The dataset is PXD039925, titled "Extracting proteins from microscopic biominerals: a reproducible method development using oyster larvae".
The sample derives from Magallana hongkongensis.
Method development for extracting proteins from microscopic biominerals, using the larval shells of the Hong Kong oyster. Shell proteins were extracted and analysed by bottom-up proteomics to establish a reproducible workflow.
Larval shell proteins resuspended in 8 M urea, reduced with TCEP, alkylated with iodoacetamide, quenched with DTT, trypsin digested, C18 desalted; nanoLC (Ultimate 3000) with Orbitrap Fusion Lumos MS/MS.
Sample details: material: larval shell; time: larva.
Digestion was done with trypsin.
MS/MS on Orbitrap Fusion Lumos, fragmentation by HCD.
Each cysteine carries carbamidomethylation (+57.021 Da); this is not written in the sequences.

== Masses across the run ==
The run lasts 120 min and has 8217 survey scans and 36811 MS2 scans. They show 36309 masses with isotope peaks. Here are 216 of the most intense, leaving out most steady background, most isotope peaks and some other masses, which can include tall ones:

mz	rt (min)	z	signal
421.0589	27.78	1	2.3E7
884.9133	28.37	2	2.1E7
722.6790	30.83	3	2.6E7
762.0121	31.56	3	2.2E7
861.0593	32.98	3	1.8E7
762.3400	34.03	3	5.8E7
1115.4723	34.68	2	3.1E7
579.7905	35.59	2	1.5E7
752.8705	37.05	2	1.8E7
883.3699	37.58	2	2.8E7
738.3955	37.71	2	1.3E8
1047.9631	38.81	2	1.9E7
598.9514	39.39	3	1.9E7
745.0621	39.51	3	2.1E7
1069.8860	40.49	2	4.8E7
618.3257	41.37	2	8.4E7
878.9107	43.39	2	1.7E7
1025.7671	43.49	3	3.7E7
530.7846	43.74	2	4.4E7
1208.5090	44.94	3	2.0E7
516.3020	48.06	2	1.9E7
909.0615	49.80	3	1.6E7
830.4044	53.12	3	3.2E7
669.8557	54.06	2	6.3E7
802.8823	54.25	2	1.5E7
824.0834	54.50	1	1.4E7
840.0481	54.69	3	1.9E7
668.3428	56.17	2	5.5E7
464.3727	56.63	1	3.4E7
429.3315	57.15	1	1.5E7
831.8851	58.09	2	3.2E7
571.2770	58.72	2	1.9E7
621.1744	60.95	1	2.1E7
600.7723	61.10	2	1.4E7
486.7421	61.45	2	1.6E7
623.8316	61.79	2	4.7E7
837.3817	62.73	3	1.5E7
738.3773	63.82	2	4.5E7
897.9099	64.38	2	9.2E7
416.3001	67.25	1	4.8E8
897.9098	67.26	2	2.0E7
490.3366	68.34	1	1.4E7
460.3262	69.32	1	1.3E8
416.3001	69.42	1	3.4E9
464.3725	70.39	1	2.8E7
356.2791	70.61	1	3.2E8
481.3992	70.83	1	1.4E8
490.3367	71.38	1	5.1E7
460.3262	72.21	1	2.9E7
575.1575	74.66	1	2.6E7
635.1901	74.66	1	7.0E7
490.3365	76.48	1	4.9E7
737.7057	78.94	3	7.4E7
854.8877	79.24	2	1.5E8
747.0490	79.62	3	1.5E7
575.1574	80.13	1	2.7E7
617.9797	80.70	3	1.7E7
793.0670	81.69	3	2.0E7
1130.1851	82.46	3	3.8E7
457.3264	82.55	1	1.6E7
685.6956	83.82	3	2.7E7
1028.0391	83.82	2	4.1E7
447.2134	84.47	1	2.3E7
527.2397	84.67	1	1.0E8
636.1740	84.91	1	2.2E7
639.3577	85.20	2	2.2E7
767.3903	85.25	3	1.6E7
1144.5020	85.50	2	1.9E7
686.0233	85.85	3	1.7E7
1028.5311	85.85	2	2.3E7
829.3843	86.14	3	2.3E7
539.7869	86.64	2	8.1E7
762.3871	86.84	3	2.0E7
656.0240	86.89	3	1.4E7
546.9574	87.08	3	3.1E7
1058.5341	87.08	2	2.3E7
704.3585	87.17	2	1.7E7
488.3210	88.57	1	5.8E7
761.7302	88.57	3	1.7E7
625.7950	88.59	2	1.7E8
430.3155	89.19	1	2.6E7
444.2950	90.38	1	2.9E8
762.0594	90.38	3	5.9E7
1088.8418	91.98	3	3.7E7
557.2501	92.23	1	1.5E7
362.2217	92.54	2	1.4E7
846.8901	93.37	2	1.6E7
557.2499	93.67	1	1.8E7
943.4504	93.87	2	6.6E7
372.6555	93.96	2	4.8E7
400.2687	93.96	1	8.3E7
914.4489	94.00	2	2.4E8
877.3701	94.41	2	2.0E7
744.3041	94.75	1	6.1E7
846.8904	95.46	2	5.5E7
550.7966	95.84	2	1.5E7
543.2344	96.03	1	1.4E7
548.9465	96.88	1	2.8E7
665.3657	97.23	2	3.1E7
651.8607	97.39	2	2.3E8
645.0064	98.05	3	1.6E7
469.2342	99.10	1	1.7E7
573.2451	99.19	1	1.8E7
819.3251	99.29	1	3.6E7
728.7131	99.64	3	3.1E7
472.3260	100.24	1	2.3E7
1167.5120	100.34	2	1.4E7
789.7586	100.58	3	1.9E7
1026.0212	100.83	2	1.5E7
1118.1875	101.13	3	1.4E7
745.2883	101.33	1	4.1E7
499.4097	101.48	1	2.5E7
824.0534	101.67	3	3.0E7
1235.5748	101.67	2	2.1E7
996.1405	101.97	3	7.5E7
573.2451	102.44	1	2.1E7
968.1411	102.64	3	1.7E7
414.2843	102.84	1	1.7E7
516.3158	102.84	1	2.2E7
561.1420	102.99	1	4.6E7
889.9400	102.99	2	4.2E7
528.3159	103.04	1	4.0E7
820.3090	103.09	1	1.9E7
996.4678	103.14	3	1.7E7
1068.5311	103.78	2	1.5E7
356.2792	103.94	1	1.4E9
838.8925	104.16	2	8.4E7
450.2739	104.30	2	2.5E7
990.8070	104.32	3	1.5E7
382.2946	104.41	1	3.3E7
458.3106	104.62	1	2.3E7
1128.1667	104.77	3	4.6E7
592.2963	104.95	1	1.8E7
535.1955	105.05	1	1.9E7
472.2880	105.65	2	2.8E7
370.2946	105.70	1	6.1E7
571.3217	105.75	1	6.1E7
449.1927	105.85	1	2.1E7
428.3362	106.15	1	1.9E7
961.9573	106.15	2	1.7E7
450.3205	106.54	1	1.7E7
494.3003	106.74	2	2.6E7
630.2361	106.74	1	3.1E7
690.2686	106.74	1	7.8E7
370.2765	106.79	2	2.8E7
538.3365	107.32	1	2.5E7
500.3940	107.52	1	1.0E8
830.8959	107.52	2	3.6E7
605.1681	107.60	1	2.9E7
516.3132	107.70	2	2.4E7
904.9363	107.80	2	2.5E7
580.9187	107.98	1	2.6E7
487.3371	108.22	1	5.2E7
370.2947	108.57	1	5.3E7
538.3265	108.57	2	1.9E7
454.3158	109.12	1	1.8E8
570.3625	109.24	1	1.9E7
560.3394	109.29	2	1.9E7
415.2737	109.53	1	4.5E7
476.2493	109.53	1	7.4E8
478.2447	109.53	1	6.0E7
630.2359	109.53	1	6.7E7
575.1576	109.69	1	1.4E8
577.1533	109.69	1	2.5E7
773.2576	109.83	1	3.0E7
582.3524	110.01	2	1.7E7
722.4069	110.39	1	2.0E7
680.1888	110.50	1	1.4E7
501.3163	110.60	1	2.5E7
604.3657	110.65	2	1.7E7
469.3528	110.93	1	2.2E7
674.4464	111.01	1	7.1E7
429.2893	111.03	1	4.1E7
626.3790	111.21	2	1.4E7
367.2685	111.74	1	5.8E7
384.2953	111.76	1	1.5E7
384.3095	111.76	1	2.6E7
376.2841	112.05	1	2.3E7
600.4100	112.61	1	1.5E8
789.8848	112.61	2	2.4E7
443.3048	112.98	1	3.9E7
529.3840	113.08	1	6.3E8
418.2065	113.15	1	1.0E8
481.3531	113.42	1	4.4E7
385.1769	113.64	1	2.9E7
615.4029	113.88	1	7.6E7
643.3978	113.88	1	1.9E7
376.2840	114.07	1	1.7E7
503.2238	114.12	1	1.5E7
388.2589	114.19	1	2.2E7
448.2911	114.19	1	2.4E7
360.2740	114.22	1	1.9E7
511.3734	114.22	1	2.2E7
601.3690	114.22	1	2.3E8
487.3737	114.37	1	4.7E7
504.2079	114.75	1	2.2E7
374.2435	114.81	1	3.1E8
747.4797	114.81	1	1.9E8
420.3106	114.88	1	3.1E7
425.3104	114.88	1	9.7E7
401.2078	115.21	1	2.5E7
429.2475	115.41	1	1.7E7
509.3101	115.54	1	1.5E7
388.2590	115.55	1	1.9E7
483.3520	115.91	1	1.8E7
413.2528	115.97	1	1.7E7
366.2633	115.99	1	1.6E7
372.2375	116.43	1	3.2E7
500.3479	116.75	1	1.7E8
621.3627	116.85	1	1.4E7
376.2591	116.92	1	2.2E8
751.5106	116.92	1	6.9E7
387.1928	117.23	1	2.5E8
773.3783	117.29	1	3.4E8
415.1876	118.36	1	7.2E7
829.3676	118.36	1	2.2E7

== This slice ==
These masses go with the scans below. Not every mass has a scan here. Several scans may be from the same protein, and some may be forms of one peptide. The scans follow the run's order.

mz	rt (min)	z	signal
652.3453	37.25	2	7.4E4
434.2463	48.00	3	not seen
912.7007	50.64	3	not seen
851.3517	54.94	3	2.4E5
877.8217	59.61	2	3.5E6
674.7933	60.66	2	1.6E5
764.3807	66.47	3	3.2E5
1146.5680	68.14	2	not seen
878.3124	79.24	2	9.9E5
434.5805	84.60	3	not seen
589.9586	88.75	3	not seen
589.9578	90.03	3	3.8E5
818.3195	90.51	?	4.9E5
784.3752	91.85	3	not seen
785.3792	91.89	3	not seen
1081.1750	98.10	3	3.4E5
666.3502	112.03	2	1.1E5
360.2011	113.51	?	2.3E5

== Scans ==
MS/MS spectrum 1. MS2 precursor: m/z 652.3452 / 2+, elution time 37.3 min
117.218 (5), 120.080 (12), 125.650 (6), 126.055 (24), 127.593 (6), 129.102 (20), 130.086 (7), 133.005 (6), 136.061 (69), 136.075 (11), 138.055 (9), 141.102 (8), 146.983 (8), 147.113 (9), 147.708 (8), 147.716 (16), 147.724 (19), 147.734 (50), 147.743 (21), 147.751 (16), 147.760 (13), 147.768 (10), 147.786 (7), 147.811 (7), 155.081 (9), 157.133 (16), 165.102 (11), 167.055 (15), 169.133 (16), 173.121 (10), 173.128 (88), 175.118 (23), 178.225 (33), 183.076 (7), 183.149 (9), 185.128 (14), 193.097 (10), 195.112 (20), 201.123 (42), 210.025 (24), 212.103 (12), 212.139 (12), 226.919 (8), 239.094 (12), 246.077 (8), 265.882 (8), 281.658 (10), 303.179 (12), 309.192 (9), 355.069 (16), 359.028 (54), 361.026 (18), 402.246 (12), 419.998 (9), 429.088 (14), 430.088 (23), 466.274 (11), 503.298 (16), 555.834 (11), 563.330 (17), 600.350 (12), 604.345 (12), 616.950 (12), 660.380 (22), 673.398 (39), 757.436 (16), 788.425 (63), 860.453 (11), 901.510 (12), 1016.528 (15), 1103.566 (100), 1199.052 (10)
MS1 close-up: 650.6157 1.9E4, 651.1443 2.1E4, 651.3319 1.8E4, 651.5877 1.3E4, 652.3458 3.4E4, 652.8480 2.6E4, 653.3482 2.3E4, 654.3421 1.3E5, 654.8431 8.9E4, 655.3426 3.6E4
Peptide call: TVSDIDGTIVQR
Match probability: 0.99
Peak assignments: a2 173.128 | y1 175.118 | b2 201.123 | y2 303.179 | y3 402.246 | y6 673.398 | y7 788.425 | y8 901.510 | y9 1016.528 | y10 1103.566

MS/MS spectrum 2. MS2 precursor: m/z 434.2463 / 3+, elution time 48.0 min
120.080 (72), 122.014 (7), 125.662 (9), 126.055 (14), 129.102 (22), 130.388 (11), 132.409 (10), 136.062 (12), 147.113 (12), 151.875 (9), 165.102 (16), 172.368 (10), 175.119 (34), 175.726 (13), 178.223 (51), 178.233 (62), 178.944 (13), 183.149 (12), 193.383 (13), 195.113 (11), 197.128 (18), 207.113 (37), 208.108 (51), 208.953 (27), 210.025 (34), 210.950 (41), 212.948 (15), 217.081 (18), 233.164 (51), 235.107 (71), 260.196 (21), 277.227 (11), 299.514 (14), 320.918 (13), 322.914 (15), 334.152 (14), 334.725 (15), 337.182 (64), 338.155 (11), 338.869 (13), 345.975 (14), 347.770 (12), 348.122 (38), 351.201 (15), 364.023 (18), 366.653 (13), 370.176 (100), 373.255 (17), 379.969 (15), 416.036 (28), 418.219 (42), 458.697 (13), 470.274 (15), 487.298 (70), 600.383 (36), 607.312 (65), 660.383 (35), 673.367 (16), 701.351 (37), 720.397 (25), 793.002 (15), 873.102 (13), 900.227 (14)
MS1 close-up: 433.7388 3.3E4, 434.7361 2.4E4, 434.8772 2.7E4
Peptide call: FRNPWINVVR
Match probability: 0.90
Peak assignments: imm F 120.080 | y1 175.119 | y3 373.255 | b3 418.219 | y4-NH3 470.274 | y4 487.298 | y5 600.383 | b5 701.351

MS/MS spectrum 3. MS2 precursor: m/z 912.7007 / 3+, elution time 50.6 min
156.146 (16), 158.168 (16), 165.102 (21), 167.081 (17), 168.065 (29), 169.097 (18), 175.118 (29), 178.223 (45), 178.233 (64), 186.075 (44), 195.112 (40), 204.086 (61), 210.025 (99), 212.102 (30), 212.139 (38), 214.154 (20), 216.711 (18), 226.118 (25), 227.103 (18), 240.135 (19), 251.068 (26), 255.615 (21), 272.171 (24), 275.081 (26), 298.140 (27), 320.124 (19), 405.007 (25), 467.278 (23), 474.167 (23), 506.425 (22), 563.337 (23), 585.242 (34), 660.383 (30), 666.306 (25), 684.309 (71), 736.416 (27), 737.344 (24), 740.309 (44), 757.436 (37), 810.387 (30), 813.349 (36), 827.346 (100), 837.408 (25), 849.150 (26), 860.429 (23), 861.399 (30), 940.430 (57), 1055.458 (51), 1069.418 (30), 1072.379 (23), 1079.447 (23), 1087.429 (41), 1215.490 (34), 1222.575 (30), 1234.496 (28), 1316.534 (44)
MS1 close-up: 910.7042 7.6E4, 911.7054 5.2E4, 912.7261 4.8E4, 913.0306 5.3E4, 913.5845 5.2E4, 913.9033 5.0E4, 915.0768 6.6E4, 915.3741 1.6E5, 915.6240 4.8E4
Peptide call: HSCSIVECNFGETCDLSYQNCR
Match probability: 0.99
Peak assignments: y1 175.118 | b5 585.242 | b6-H2O 666.306 | b6 684.309 | y5 740.309 | b7 813.349 | y6 827.346 | y7 940.430 | y8 1055.458 | b9-H2O 1069.418 | b9 1087.429 | y9 1215.490 | b10 1234.496 | y10 1316.534

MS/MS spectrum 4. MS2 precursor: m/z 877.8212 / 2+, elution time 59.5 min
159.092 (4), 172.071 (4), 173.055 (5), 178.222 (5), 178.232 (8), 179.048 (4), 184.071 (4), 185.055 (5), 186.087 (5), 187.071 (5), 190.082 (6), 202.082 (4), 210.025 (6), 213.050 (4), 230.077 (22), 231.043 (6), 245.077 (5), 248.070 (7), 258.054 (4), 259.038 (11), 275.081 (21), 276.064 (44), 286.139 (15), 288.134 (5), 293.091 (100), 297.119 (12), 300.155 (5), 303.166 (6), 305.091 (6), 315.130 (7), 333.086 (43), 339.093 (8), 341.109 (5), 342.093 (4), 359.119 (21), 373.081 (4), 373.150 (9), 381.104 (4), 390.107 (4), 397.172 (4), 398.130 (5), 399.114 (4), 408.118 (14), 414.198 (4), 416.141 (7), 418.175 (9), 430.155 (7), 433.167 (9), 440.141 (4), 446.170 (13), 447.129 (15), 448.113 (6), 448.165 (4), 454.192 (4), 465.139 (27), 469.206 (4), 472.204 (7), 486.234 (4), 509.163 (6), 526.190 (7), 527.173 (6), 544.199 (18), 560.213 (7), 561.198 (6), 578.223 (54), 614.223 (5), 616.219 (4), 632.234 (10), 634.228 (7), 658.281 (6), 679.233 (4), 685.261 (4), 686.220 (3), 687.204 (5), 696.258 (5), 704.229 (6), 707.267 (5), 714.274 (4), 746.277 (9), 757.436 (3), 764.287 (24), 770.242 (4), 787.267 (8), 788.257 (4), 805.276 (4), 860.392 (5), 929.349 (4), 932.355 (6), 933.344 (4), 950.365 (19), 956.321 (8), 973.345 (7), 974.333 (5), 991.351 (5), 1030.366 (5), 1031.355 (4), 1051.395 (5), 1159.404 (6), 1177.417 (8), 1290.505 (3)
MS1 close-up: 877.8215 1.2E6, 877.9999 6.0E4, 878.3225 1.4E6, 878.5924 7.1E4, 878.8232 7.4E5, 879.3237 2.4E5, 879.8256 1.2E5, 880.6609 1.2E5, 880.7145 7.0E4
Peptide call: NDEGQCTWGELGDCN
Match probability: 0.99
Peak assignments: imm W 159.092 | int(GD) 173.055 | int(GQ) 186.087 | int(EG) 187.071 | a2 202.082 | b2-NH3 213.050 | b2 230.077 | int(DE) 245.077 | y2-H2O 275.081 | y2-NH3 276.064 | int(LGD) 286.139 | int(TW) 288.134 | y2 293.091 | int(EGQ-H2O) 297.119 | int(GEL) 300.155 | int(EGQ) 315.130 | int(GDC) 333.086 | b3-H2O 341.109 | b3-NH3 342.093 | b3 359.119 | int(WGE) 373.150 | y3-H2O 390.107 | b4-H2O 398.130 | b4-NH3 399.114 | y3 408.118 | b4 416.141 | int(DEGQ) 430.155 | int(LGDC) 446.170 | y4-H2O 447.129 | y4-NH3 448.113 | int(CTW) 448.165 | y4 465.139 | int(WGEL) 486.234 | b5-H2O 526.190 | b5-NH3 527.173 | b5 544.199 | y5-H2O 560.213 | y5-NH3 561.198 | y5 578.223 | b6-H2O 686.220 | b6-NH3 687.204 | b6 704.229 | y6 707.267 | y7-H2O 746.277 | y7 764.287 | b7-H2O 787.267 | b7-NH3 788.257 | b7 805.276 | y8-H2O 932.355 | y8-NH3 933.344 | y8 950.365 | b8-H2O 973.345 | b8-NH3 974.333 | b8 991.351 | b9-H2O 1030.366 | b9-NH3 1031.355 | b10-H2O 1159.404 | b10 1177.417 | b11 1290.505

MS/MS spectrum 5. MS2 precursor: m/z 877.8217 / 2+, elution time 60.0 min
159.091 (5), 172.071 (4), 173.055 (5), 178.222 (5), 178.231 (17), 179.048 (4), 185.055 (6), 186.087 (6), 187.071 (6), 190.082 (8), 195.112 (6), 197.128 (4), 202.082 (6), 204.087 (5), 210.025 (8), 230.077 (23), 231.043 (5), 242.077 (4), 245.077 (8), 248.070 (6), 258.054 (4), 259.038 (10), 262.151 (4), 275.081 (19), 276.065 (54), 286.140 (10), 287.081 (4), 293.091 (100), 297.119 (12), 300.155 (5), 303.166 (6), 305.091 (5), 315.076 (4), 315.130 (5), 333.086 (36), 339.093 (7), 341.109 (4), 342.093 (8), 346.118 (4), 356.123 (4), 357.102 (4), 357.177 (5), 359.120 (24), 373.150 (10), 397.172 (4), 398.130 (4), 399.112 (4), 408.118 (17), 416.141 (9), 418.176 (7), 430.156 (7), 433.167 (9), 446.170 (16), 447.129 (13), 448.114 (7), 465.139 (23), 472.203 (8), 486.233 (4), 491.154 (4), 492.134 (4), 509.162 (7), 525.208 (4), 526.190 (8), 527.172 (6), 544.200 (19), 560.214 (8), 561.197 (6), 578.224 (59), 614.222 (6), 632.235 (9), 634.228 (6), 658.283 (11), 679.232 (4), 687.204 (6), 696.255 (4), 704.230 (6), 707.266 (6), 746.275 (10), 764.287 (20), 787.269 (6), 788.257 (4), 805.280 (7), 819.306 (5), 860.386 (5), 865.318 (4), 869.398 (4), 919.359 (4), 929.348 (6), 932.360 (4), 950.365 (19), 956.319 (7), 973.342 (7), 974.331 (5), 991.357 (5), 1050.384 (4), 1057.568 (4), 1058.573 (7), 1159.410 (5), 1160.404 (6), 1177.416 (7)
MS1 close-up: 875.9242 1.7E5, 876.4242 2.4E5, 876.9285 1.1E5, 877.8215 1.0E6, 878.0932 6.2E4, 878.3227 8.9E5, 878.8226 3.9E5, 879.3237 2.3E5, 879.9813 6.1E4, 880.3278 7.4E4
The same precursor as scan 4 and at about the same time. Shared peaks include scan 4's b10, y2, y3, y4, y5, y6, y7 and y8.
Peptide call: NDEGQCTWGELGDCN
Match probability: 0.99
Peak assignments: imm W 159.091 | int(GD) 173.055 | int(GQ) 186.087 | int(EG) 187.071 | a2 202.082 | b2 230.077 | int(DE) 245.077 | y2-H2O 275.081 | y2-NH3 276.065 | int(LGD) 286.140 | y2 293.091 | int(EGQ-H2O) 297.119 | int(GEL) 300.155 | int(EGQ) 315.130 | int(GDC) 333.086 | b3-H2O 341.109 | b3-NH3 342.093 | int(GQC) 346.118 | int(GELG) 357.177 | b3 359.120 | int(WGE) 373.150 | b4-H2O 398.130 | b4-NH3 399.112 | y3 408.118 | b4 416.141 | int(DEGQ) 430.156 | int(LGDC) 446.170 | y4-H2O 447.129 | y4-NH3 448.114 | y4 465.139 | int(WGEL) 486.233 | b5-H2O 526.190 | b5-NH3 527.172 | b5 544.200 | y5-H2O 560.214 | y5-NH3 561.197 | y5 578.224 | b6-NH3 687.204 | b6 704.230 | y6 707.266 | y7-H2O 746.275 | y7 764.287 | b7-H2O 787.269 | b7-NH3 788.257 | b7 805.280 | y8-H2O 932.360 | y8 950.365 | b8-H2O 973.342 | b8-NH3 974.331 | b8 991.357 | b10-H2O 1159.410 | b10-NH3 1160.404 | b10 1177.416

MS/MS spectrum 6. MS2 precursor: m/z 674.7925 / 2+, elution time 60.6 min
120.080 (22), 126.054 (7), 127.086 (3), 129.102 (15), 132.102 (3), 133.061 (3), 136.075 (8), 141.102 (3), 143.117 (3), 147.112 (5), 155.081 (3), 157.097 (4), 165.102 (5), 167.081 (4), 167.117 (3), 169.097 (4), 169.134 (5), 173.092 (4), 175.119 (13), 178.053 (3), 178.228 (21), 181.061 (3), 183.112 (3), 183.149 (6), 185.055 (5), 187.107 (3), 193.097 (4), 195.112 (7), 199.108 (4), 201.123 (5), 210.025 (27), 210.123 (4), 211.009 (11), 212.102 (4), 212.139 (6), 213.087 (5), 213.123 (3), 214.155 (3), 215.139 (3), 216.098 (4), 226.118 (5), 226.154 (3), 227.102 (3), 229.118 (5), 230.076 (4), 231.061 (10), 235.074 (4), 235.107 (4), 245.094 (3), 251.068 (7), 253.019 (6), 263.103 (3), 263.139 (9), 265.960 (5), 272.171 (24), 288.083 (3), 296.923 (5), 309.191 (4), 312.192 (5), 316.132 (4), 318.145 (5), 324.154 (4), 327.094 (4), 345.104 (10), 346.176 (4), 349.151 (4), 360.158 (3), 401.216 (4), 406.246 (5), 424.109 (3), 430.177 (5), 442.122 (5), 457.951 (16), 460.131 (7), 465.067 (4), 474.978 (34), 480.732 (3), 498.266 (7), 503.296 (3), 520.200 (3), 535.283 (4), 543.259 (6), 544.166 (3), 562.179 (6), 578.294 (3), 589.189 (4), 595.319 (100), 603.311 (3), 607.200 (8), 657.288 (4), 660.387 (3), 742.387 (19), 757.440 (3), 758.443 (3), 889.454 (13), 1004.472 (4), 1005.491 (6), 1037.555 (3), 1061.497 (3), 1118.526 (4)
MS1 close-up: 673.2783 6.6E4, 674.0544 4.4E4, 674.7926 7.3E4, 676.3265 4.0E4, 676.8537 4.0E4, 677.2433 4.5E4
Peptide call: DDGGDFFPPEPR
Match probability: 0.99
Peak assignments: imm F 120.080 | y1 175.119 | int(DGG) 230.076 | b2 231.061 | y2 272.171 | b3 288.083 | int(PPE) 324.154 | b4-H2O 327.094 | b4 345.104 | y3 401.216 | b5-H2O 442.122 | b5 460.131 | y4 498.266 | y5-NH3 578.294 | b6-H2O 589.189 | y5 595.319 | b6 607.200 | y6 742.387 | y7 889.454 | y9 1061.497 | y10 1118.526

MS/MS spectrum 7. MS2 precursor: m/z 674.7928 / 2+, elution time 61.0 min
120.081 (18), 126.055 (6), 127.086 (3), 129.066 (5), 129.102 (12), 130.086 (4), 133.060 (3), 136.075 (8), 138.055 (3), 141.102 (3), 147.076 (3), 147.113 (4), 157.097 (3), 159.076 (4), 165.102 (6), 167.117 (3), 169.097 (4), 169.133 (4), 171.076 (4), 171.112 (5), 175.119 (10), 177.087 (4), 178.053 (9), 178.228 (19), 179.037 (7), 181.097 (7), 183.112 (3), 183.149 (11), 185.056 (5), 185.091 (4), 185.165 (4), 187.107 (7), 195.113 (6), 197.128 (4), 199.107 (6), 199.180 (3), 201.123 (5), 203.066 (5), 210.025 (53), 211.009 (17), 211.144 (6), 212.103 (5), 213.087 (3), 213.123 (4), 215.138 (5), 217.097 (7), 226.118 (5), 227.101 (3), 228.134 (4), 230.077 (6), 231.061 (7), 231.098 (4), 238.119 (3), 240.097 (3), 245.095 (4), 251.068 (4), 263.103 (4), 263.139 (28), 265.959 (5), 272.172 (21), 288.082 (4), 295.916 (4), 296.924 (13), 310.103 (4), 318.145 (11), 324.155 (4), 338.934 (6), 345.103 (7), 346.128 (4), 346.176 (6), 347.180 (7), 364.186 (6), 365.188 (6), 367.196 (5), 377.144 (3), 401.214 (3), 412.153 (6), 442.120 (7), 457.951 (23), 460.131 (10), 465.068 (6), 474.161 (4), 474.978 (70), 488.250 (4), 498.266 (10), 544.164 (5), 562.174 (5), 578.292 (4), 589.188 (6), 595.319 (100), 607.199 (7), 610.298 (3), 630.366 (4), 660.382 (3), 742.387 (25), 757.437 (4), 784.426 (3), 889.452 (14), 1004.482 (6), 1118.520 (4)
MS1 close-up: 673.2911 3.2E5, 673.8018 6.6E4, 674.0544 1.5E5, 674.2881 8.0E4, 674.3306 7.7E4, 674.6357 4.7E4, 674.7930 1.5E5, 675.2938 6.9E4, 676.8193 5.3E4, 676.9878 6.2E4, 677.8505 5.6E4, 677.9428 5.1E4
The same precursor as scan 6 and at about the same time. Shared peaks include that scan's y1, y2, y3, y4, y5, y6, y7 and y10.
Peptide call: DDGGDFFPPEPR
Match probability: 0.99
Peak assignments: imm F 120.081 | y1 175.119 | a2 203.066 | int(DGG) 230.077 | b2 231.061 | y2 272.172 | b3 288.082 | int(PPE) 324.155 | b4 345.103 | int(GGDF) 377.144 | y3 401.214 | b5-H2O 442.120 | b5 460.131 | y4 498.266 | y5-NH3 578.292 | b6-H2O 589.188 | y5 595.319 | b6 607.199 | y6 742.387 | y7 889.452 | y8 1004.482 | y10 1118.520

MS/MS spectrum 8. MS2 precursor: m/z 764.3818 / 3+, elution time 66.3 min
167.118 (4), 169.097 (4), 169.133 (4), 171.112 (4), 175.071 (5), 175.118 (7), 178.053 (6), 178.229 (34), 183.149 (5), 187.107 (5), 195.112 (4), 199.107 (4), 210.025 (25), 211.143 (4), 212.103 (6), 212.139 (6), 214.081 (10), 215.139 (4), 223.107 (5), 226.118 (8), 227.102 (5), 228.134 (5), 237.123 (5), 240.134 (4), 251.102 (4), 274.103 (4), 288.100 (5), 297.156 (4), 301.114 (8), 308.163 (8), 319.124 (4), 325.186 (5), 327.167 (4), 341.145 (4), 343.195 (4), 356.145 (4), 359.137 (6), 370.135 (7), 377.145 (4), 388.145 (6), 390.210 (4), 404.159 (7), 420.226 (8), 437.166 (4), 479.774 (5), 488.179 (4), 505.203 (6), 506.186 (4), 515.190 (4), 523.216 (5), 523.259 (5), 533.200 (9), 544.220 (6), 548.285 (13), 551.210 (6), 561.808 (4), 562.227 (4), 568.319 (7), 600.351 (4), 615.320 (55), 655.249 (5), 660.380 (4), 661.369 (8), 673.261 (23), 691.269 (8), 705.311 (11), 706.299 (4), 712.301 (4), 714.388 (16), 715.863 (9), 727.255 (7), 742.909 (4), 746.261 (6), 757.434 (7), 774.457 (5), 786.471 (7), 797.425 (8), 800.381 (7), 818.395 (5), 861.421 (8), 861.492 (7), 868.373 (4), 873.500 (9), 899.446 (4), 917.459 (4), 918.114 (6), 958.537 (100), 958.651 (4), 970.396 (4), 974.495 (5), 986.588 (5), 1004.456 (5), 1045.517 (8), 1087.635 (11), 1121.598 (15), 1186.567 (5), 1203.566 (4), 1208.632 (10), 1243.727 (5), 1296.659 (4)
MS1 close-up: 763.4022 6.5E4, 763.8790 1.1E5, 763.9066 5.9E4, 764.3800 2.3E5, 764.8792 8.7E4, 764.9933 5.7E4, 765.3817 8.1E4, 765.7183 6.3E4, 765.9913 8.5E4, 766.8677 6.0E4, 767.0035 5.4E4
Peptide call: IPEEFTTVQASNLM[Oxidation]VPQTNR
Match probability: 0.99
Peak assignments: y1 175.118 | a2 183.149 | b2 211.143 | y5++ 308.163 | y3 390.210 | y5 615.320 | y6 714.388 | y7-CH4SO 797.425 | b7-H2O 800.381 | b7 818.395 | y7 861.421 | b8-H2O 899.446 | b8 917.459 | b9 1045.517 | b11-NH3 1186.567
Probable co-eluting peptide: SSGSSYPSLLQCLK [z=2] - b2 175.071 | b4 319.124 | y3 420.226 | y4 548.285 | y5 661.369 | y6 774.457 | y8 958.537 | y9 1121.598 | y10 1208.632

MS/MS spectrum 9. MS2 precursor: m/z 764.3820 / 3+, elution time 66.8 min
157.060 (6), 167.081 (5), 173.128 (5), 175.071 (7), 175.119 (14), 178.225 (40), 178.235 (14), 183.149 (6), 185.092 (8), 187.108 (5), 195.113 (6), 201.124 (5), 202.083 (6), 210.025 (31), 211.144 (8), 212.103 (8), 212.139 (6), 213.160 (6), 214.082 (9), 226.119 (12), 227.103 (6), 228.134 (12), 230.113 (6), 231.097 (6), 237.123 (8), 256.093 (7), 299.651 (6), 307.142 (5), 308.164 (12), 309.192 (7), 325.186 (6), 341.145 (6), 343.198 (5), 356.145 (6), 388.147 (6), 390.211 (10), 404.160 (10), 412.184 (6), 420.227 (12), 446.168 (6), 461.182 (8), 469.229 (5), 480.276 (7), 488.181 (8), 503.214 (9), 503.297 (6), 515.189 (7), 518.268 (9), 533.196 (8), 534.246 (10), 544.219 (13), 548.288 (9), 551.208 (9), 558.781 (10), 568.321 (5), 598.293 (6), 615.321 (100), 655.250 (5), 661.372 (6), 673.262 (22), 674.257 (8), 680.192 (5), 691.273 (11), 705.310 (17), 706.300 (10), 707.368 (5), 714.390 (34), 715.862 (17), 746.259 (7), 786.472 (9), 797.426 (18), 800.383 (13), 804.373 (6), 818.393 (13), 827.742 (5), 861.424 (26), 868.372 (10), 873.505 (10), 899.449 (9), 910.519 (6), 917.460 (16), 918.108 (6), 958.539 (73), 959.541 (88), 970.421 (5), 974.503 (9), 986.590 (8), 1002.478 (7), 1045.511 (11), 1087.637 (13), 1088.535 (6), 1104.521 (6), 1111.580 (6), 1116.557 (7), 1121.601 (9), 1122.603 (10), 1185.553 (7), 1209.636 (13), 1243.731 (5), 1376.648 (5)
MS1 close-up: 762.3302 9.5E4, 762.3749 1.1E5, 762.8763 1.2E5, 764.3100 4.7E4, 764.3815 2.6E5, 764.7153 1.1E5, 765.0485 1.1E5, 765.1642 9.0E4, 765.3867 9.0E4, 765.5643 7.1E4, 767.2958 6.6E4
The same precursor as scan 8 and at about the same time. Recurring here: scan 8's b8, b9, y1, y3, y5, y5++, y6 and y7.
Peptide call: IPEEFTTVQASNLM[Oxidation]VPQTNR
Match probability: 0.99
Peak assignments: y1 175.119 | a2 183.149 | b2 211.144 | y5-NH3++ 299.651 | y5++ 308.164 | int(VPQ) 325.186 | int(PEE) 356.145 | y3 390.211 | b4 469.229 | int(PEEF) 503.214 | y4 518.268 | b5-H2O 598.293 | y5 615.321 | int(PEEFTT) 705.310 | y6 714.390 | y7-CH4SO 797.426 | b7-H2O 800.383 | b7 818.393 | y7 861.424 | b8-H2O 899.449 | b8 917.460 | y8 974.503 | b9 1045.511 | y10-CH4SO 1111.580 | b10 1116.557
Probable co-eluting peptide: SSGSSYPSLLQCLK [z=2] - b2 175.071 | y3 420.227 | y4 548.288 | y5 661.372 | y8 958.539 | y9 1121.601

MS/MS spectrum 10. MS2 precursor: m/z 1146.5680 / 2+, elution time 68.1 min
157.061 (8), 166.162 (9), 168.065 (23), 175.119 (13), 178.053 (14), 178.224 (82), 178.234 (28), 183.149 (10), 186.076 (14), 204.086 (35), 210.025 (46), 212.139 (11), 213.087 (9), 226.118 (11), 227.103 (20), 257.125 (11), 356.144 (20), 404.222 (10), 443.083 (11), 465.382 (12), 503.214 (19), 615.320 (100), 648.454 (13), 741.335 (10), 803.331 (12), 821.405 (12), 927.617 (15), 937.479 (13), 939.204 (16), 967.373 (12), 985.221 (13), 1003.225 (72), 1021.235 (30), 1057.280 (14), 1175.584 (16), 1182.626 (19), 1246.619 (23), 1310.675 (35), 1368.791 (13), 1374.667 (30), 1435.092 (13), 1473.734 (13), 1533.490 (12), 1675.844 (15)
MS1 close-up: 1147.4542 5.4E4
Peptide call: IPEEFTTVQASNLM[Oxidation]VPQTNR at M+1
Match probability: 0.90
Peak assignments: y1 175.119 | a2 183.149 | int(PEE) 356.144 | int(PEEF) 503.214 | y5 615.320 | y10 1175.584 | y11-CH4SO 1182.626 | y11 1246.619 | y12-CH4SO 1310.675 | y12 1374.667 | y13 1473.734 | y15 1675.844

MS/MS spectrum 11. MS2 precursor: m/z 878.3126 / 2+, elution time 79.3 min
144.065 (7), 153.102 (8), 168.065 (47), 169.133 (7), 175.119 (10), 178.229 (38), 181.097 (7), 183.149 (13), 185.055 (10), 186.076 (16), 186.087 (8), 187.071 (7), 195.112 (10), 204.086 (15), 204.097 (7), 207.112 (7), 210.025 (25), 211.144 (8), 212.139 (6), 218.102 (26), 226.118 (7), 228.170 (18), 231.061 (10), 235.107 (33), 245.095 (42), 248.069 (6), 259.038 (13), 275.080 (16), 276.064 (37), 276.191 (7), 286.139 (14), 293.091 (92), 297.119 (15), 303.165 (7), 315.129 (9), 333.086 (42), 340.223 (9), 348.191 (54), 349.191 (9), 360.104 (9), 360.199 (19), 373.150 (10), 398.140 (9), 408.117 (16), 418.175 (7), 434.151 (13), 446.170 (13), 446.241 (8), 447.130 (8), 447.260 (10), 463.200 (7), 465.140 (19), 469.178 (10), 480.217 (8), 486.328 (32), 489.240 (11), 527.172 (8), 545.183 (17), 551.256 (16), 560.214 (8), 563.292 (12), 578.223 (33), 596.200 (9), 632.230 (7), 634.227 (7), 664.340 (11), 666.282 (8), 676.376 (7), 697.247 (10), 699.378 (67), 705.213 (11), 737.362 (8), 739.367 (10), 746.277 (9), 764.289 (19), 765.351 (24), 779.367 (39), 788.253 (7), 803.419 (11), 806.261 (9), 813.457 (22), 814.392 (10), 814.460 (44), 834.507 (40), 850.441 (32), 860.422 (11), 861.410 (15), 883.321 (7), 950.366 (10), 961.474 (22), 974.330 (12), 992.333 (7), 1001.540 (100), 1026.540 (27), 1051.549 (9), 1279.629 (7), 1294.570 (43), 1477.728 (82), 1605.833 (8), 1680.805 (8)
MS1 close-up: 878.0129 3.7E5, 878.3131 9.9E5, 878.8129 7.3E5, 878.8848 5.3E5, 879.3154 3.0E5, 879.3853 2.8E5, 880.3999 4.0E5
Relative to scan 5, this peptide measures about 0.98 Da heavier. Recurring here: scan 5's y2, y3, y4, y5, y7 and y8. Moved by the same mass: scan 5's b2 to 231.061, b3 to 360.104, b5 to 545.183, b6 to 705.213, b7 to 806.261.
Peptide call: N[Deamidated]DEGQCTWGELGDCN
Match probability: 0.98
Peak assignments: b2 231.061 | y2-H2O 275.080 | y2-NH3 276.064 | y2 293.091 | b3 360.104 | y3 408.117 | y4-H2O 447.130 | y4 465.140 | b5-H2O 527.172 | b5 545.183 | y5-H2O 560.214 | y5 578.223 | b6 705.213 | y7-H2O 746.277 | y7 764.289 | b7-H2O 788.253 | b7 806.261 | y8 950.366 | b8-H2O 974.330 | b8 992.333

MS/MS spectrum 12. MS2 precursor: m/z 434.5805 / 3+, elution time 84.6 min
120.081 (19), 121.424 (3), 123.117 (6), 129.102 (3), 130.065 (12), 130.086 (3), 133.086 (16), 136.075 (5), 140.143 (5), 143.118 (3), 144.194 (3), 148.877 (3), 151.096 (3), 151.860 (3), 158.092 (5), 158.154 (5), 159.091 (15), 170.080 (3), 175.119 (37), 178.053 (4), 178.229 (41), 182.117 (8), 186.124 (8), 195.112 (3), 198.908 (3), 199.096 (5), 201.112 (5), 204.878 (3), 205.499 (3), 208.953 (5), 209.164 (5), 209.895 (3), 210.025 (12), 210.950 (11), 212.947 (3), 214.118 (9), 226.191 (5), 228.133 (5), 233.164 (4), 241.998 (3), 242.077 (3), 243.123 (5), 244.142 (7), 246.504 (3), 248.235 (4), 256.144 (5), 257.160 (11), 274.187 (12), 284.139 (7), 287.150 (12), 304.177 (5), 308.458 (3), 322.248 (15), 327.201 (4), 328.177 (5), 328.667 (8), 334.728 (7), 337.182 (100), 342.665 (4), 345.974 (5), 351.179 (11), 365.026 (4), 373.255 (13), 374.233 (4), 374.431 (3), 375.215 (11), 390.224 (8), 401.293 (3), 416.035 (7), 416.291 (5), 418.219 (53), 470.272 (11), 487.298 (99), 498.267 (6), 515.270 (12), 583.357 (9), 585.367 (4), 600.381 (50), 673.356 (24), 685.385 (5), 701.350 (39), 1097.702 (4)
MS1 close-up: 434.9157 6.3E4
Peptide call: FRNPWINVVR at M+1
Match probability: 0.99
Peak assignments: imm F 120.081 | y1-NH3 158.092 | imm W 159.091 | y1 175.119 | int(NV-CO) 186.124 | int(NV) 214.118 | int(IN) 228.133 | int(PW-CO) 256.144 | y2-NH3 257.160 | y2 274.187 | int(PW) 284.139 | b2-NH3 287.150 | b2 304.177 | int(INV) 327.201 | b5-NH3++ 342.665 | b5++ 351.179 | y3 373.255 | a3 390.224 | b3 418.219 | y4-NH3 470.272 | y4 487.298 | b4 515.270 | y5-NH3 583.357 | y5 600.381 | a5 673.356 | b5 701.350

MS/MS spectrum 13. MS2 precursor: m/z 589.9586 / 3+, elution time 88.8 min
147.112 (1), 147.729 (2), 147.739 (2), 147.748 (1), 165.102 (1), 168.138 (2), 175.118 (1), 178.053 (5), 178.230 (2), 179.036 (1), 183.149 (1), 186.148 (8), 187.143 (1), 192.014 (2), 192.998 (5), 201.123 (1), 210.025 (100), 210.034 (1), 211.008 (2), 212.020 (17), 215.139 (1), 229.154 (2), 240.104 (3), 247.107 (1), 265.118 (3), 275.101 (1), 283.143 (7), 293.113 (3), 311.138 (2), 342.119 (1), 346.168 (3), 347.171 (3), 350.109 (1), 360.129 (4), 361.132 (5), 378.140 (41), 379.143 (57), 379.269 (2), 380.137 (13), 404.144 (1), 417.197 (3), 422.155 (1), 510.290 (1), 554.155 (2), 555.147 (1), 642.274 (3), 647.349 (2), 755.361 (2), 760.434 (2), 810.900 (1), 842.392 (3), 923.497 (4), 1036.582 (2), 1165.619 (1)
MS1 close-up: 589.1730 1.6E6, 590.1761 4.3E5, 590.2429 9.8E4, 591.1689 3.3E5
Peptide call: FYEYEIYIHTVYK
Match probability: 0.90
Peak assignments: y1 147.112 | a2 283.143 | b2 311.138 | y4 510.290 | y5 647.349 | y6 760.434 | y12++ 810.900 | y7 923.497 | y8 1036.582 | y9 1165.619

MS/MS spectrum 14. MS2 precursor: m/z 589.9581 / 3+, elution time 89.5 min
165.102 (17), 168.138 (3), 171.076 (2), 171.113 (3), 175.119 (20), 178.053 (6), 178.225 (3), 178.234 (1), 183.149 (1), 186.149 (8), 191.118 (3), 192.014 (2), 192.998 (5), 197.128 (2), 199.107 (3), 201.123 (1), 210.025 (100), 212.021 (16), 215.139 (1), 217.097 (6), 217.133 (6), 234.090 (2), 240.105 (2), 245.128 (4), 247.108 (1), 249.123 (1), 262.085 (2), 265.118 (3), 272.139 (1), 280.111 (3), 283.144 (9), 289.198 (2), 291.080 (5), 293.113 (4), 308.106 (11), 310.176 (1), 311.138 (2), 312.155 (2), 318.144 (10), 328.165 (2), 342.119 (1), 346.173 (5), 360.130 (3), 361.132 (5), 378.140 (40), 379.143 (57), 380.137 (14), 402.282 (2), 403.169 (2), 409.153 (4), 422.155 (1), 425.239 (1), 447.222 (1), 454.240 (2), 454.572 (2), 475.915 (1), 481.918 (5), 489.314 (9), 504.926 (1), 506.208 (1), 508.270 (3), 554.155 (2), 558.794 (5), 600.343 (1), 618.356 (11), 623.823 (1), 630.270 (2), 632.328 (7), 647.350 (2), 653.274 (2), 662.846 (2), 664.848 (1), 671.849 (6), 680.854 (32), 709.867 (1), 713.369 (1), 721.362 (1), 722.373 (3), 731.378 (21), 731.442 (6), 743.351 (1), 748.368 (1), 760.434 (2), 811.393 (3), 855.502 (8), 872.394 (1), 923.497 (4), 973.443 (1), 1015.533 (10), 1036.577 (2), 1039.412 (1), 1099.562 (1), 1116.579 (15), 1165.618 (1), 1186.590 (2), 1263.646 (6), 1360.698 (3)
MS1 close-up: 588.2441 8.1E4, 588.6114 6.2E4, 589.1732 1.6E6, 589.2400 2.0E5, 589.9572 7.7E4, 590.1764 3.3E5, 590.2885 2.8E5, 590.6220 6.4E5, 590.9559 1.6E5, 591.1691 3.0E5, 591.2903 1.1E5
Same precursor as scan 13. Recurring here: that scan's b2, y5, y6, y7, y8 and y9.
Peptide call: FYEYEIYIHTVYK
Match probability: 0.90
Peak assignments: a2 283.144 | y2 310.176 | b2 311.138 | y5 647.350 | y10++ 664.848 | y6 760.434 | y7 923.497 | y8 1036.577 | y9 1165.618

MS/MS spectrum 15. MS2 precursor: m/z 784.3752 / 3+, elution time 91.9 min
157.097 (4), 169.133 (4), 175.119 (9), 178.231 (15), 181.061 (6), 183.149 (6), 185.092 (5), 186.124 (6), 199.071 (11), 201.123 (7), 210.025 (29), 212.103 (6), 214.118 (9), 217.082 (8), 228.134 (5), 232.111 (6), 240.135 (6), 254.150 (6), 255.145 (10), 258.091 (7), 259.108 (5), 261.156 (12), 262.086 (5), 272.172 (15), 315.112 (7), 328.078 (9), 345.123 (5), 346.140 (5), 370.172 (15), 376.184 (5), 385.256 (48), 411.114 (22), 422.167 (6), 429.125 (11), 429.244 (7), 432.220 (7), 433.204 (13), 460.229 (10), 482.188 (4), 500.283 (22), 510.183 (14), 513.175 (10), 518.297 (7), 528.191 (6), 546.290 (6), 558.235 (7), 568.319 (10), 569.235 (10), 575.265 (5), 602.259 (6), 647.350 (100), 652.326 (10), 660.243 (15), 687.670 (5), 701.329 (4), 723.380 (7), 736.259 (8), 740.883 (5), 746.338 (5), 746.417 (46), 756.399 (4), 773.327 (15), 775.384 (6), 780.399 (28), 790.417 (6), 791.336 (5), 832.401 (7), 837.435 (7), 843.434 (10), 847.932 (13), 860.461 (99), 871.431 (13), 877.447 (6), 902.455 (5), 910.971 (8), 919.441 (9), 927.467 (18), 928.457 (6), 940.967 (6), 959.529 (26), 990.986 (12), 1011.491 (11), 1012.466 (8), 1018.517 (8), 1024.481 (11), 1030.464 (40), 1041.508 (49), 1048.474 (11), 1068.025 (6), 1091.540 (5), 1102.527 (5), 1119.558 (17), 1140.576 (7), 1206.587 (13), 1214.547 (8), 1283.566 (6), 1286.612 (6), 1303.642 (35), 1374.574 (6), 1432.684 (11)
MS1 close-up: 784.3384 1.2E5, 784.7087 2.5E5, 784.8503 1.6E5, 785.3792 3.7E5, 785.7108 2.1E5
Peptide call: ESGPCFLKEPSCVNVFDLPR
Match probability: 0.99
Peak assignments: int(PS-CO) 157.097 | y1 175.119 | int(PS) 185.092 | int(VN-CO) 186.124 | b2-H2O 199.071 | int(VN) 214.118 | b2 217.082 | y2-NH3 255.145 | int(PC) 258.091 | y2 272.172 | int(GPC) 315.112 | int(PSC) 345.123 | int(FDL) 376.184 | y3 385.256 | y4 500.283 | b5-H2O 513.175 | int(FLKE) 518.297 | int(PSCVN) 558.235 | y5 647.350 | y11++ 652.326 | b6-H2O 660.243 | b13++ 746.338 | y6 746.417 | b7-H2O 773.327 | int(PCFLKE) 775.384 | b7 791.336 | y14++ 837.435 | y7-NH3 843.434 | y7 860.461 | y15-NH3++ 902.455 | y15++ 910.971 | b8 919.441 | y8 959.529 | y16++ 990.986 | b9-H2O 1030.464 | b9 1048.474 | y18++ 1068.025 | y9-NH3 1102.527 | y9 1119.558 | y10 1206.587 | b11-H2O 1214.547 | y11-NH3 1286.612 | y11 1303.642 | b12-H2O 1374.574 | y12 1432.684

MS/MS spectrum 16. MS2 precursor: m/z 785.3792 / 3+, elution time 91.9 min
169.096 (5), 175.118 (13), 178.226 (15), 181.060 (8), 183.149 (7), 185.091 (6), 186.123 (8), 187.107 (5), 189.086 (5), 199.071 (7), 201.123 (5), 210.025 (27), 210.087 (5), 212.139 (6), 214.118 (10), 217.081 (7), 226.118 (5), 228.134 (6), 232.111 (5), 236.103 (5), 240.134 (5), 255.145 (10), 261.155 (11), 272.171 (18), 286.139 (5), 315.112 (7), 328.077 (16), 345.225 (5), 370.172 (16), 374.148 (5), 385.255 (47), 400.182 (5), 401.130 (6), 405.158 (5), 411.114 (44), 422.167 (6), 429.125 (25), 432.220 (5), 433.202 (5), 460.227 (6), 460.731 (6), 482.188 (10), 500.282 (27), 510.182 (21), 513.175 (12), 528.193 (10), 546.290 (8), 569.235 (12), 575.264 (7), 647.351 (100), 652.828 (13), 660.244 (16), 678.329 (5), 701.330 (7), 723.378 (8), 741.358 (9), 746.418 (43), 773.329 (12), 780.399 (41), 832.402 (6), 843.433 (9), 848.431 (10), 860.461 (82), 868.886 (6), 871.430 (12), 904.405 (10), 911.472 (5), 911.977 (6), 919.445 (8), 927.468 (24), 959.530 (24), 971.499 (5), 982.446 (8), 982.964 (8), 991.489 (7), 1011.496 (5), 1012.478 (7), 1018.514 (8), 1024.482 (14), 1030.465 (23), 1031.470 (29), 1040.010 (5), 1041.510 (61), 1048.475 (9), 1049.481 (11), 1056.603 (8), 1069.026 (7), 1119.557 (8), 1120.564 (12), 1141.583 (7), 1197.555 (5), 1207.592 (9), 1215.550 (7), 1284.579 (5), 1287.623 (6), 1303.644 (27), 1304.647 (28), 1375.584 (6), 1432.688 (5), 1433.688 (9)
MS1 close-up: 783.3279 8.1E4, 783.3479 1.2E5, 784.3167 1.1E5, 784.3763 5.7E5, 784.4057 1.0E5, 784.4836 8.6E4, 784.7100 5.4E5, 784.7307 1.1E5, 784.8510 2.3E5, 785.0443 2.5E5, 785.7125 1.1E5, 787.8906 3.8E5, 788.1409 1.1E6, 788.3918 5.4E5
Peptide call: ESGPCFLKEPSCVNVFDLPR at M+3
Match probability: 0.99
Peak assignments: y1 175.118 | int(PS) 185.091 | int(VN-CO) 186.123 | a2 189.086 | b2-H2O 199.071 | int(VN) 214.118 | b2 217.081 | y2-NH3 255.145 | y2 272.171 | int(GPC) 315.112 | int(CVN) 374.148 | y3 385.255 | int(PCF) 405.158 | y4 500.282 | b5-H2O 513.175 | y5 647.351 | b6-H2O 660.244 | y19+++ 741.358 | y6 746.418 | b7-H2O 773.329 | y7-NH3 843.433 | y7 860.461 | y8 959.530 | b9-H2O 1030.465 | b9-H2O isotope 1031.470 | b9 1048.475 | b9 isotope 1049.481 | y9 1119.557 | y9 isotope 1120.564 | y11 1303.644 | y11 isotope 1304.647 | y12 1432.688 | y12 isotope 1433.688

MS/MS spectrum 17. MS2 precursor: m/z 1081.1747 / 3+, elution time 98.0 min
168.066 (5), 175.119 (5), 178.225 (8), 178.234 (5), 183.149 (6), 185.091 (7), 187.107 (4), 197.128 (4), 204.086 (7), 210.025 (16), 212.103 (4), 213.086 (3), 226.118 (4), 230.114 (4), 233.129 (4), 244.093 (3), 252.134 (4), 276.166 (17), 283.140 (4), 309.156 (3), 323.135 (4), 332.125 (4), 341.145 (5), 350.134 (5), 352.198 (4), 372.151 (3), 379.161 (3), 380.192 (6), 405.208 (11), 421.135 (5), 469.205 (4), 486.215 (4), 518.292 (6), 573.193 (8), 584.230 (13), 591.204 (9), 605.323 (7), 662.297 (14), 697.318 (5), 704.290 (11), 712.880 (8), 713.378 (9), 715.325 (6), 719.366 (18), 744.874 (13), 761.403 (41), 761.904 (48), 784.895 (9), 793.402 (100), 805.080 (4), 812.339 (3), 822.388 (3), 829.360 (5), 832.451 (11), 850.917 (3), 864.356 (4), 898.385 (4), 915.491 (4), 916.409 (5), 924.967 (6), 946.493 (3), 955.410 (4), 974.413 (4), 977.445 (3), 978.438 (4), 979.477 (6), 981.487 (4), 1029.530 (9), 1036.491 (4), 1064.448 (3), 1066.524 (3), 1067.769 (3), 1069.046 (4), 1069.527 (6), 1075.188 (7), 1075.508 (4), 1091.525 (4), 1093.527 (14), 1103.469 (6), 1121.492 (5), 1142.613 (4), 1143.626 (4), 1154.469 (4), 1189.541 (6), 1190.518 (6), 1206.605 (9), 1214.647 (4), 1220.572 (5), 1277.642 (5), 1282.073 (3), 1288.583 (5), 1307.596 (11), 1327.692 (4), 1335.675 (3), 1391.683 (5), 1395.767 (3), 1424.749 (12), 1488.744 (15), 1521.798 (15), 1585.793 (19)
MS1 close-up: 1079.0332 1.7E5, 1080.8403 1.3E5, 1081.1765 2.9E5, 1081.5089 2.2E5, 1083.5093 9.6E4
Peptide call: ETQQDLNSGFSVFSDPPGGALNM[Oxidation]INSIETR at M+1
Match probability: 0.99
Peak assignments: y1 175.119 | int(SV) 187.107 | int(PGG) 212.103 | b2-H2O 213.086 | int(TQ) 230.114 | int(QD) 244.093 | int(PPG) 252.134 | y2 276.166 | int(PGGA) 283.140 | int(PPGG) 309.156 | int(FSD-H2O) 332.125 | b3-H2O 341.145 | int(FSD) 350.134 | int(QQD) 372.151 | int(SGFS) 379.161 | int(PPGGA) 380.192 | y3 405.208 | b4-H2O 469.205 | y4 518.292 | b5-H2O 584.230 | y5 605.323 | b6-H2O 697.318 | y14-CH4SO++ 712.880 | y14-CH4SO++ isotope 713.378 | b6 715.325 | y6 719.366 | y14++ 744.874 | y15-CH4SO++ 761.403 | y15-CH4SO++ isotope 761.904 | y15-NH3++ 784.895 | y15++ 793.402 | b7-NH3 812.339 | b7 829.360 | y7 832.451 | y16++ 850.917 | b8-H2O 898.385 | y8-CH4SO 915.491 | b9-H2O 955.410 | y8 979.477 | y9-CH4SO 1029.530 | y9-H2O 1075.508 | y9 1093.527 | b10-NH3 1103.469 | y10-CH4SO 1142.613 | y10-CH4SO isotope 1143.626 | y10 1206.605 | y11 1277.642 | b12-H2O 1288.583 | y13-CH4SO 1327.692 | y13 1391.683 | y14-CH4SO 1424.749 | y14 1488.744 | y15-CH4SO 1521.798 | y15 1585.793

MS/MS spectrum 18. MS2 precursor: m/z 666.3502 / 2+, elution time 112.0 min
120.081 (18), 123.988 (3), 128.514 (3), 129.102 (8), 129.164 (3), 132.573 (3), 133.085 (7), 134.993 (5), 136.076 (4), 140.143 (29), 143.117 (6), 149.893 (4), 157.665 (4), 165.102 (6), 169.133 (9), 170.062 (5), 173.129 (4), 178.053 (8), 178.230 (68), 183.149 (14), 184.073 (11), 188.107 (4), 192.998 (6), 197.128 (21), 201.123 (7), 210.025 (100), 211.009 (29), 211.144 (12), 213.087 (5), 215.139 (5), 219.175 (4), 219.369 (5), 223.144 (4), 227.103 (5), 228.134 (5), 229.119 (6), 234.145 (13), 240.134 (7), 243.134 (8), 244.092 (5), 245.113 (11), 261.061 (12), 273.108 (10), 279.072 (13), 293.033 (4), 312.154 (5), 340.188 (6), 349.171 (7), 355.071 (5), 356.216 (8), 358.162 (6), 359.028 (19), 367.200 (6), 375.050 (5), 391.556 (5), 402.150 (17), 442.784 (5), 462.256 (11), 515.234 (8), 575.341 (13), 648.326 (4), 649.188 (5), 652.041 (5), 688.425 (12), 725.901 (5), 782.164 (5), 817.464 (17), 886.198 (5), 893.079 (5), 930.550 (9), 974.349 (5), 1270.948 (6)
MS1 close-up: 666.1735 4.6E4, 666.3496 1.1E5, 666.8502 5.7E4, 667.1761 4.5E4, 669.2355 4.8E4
Peptide call: no reliable match

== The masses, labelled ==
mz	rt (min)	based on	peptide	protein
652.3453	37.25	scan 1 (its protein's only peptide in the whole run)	TVSDIDGTIVQR	Uncharacterized protein (A0A8W8I5D1) (rests on one peptide)
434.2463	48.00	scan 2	FRNPWINVVR	WAP domain-containing protein (A0A8W8LME0)
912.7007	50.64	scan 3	HSCSIVECNFGETCDLSYQNCR	WAP domain-containing protein (A0A8W8LME0)
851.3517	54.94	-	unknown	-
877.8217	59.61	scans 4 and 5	NDEGQCTWGELGDCN	NTR domain-containing protein (K1R2F2)
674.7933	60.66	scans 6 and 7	DDGGDFFPPEPR	WAP domain-containing protein (A0A8W8LME0)
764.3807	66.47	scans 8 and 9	IPEEFTTVQASNLM[Oxidation]VPQTNR	WAP domain-containing protein (A0A8W8LME0)
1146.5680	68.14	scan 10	IPEEFTTVQASNLM[Oxidation]VPQTNR at M+1	WAP domain-containing protein (A0A8W8LME0)
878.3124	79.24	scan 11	N[Deamidated]DEGQCTWGELGDCN	NTR domain-containing protein (K1R2F2)
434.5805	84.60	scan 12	FRNPWINVVR at M+1	WAP domain-containing protein (A0A8W8LME0)
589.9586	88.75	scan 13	FYEYEIYIHTVYK	NTR domain-containing protein (K1R2F2)
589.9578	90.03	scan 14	FYEYEIYIHTVYK	NTR domain-containing protein (K1R2F2)
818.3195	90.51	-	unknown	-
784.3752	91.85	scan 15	ESGPCFLKEPSCVNVFDLPR	WAP domain-containing protein (A0A8W8LME0)
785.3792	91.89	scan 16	ESGPCFLKEPSCVNVFDLPR at M+3	WAP domain-containing protein (A0A8W8LME0)
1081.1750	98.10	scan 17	ETQQDLNSGFSVFSDPPGGALNM[Oxidation]INSIETR at M+1	WAP domain-containing protein (A0A8W8LME0)
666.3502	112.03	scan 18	unknown	-
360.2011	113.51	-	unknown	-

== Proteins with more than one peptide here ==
- Scans 2, 3, 6, 7, 8, 9, 10, 12, 15, 16 and 17: 6 peptides of WAP domain-containing protein (A0A8W8LME0, Magallana gigas). These scans cover residues 25-34, 36-77, 153-164 and 230-279 of its 343 residues.
- Scans 4, 5, 11, 13 and 14: 2 peptides of NTR domain-containing protein (CGI_10016790, K1R2F2, Magallana gigas). These scans cover residues 26-38 and 151-165 of its 165 residues.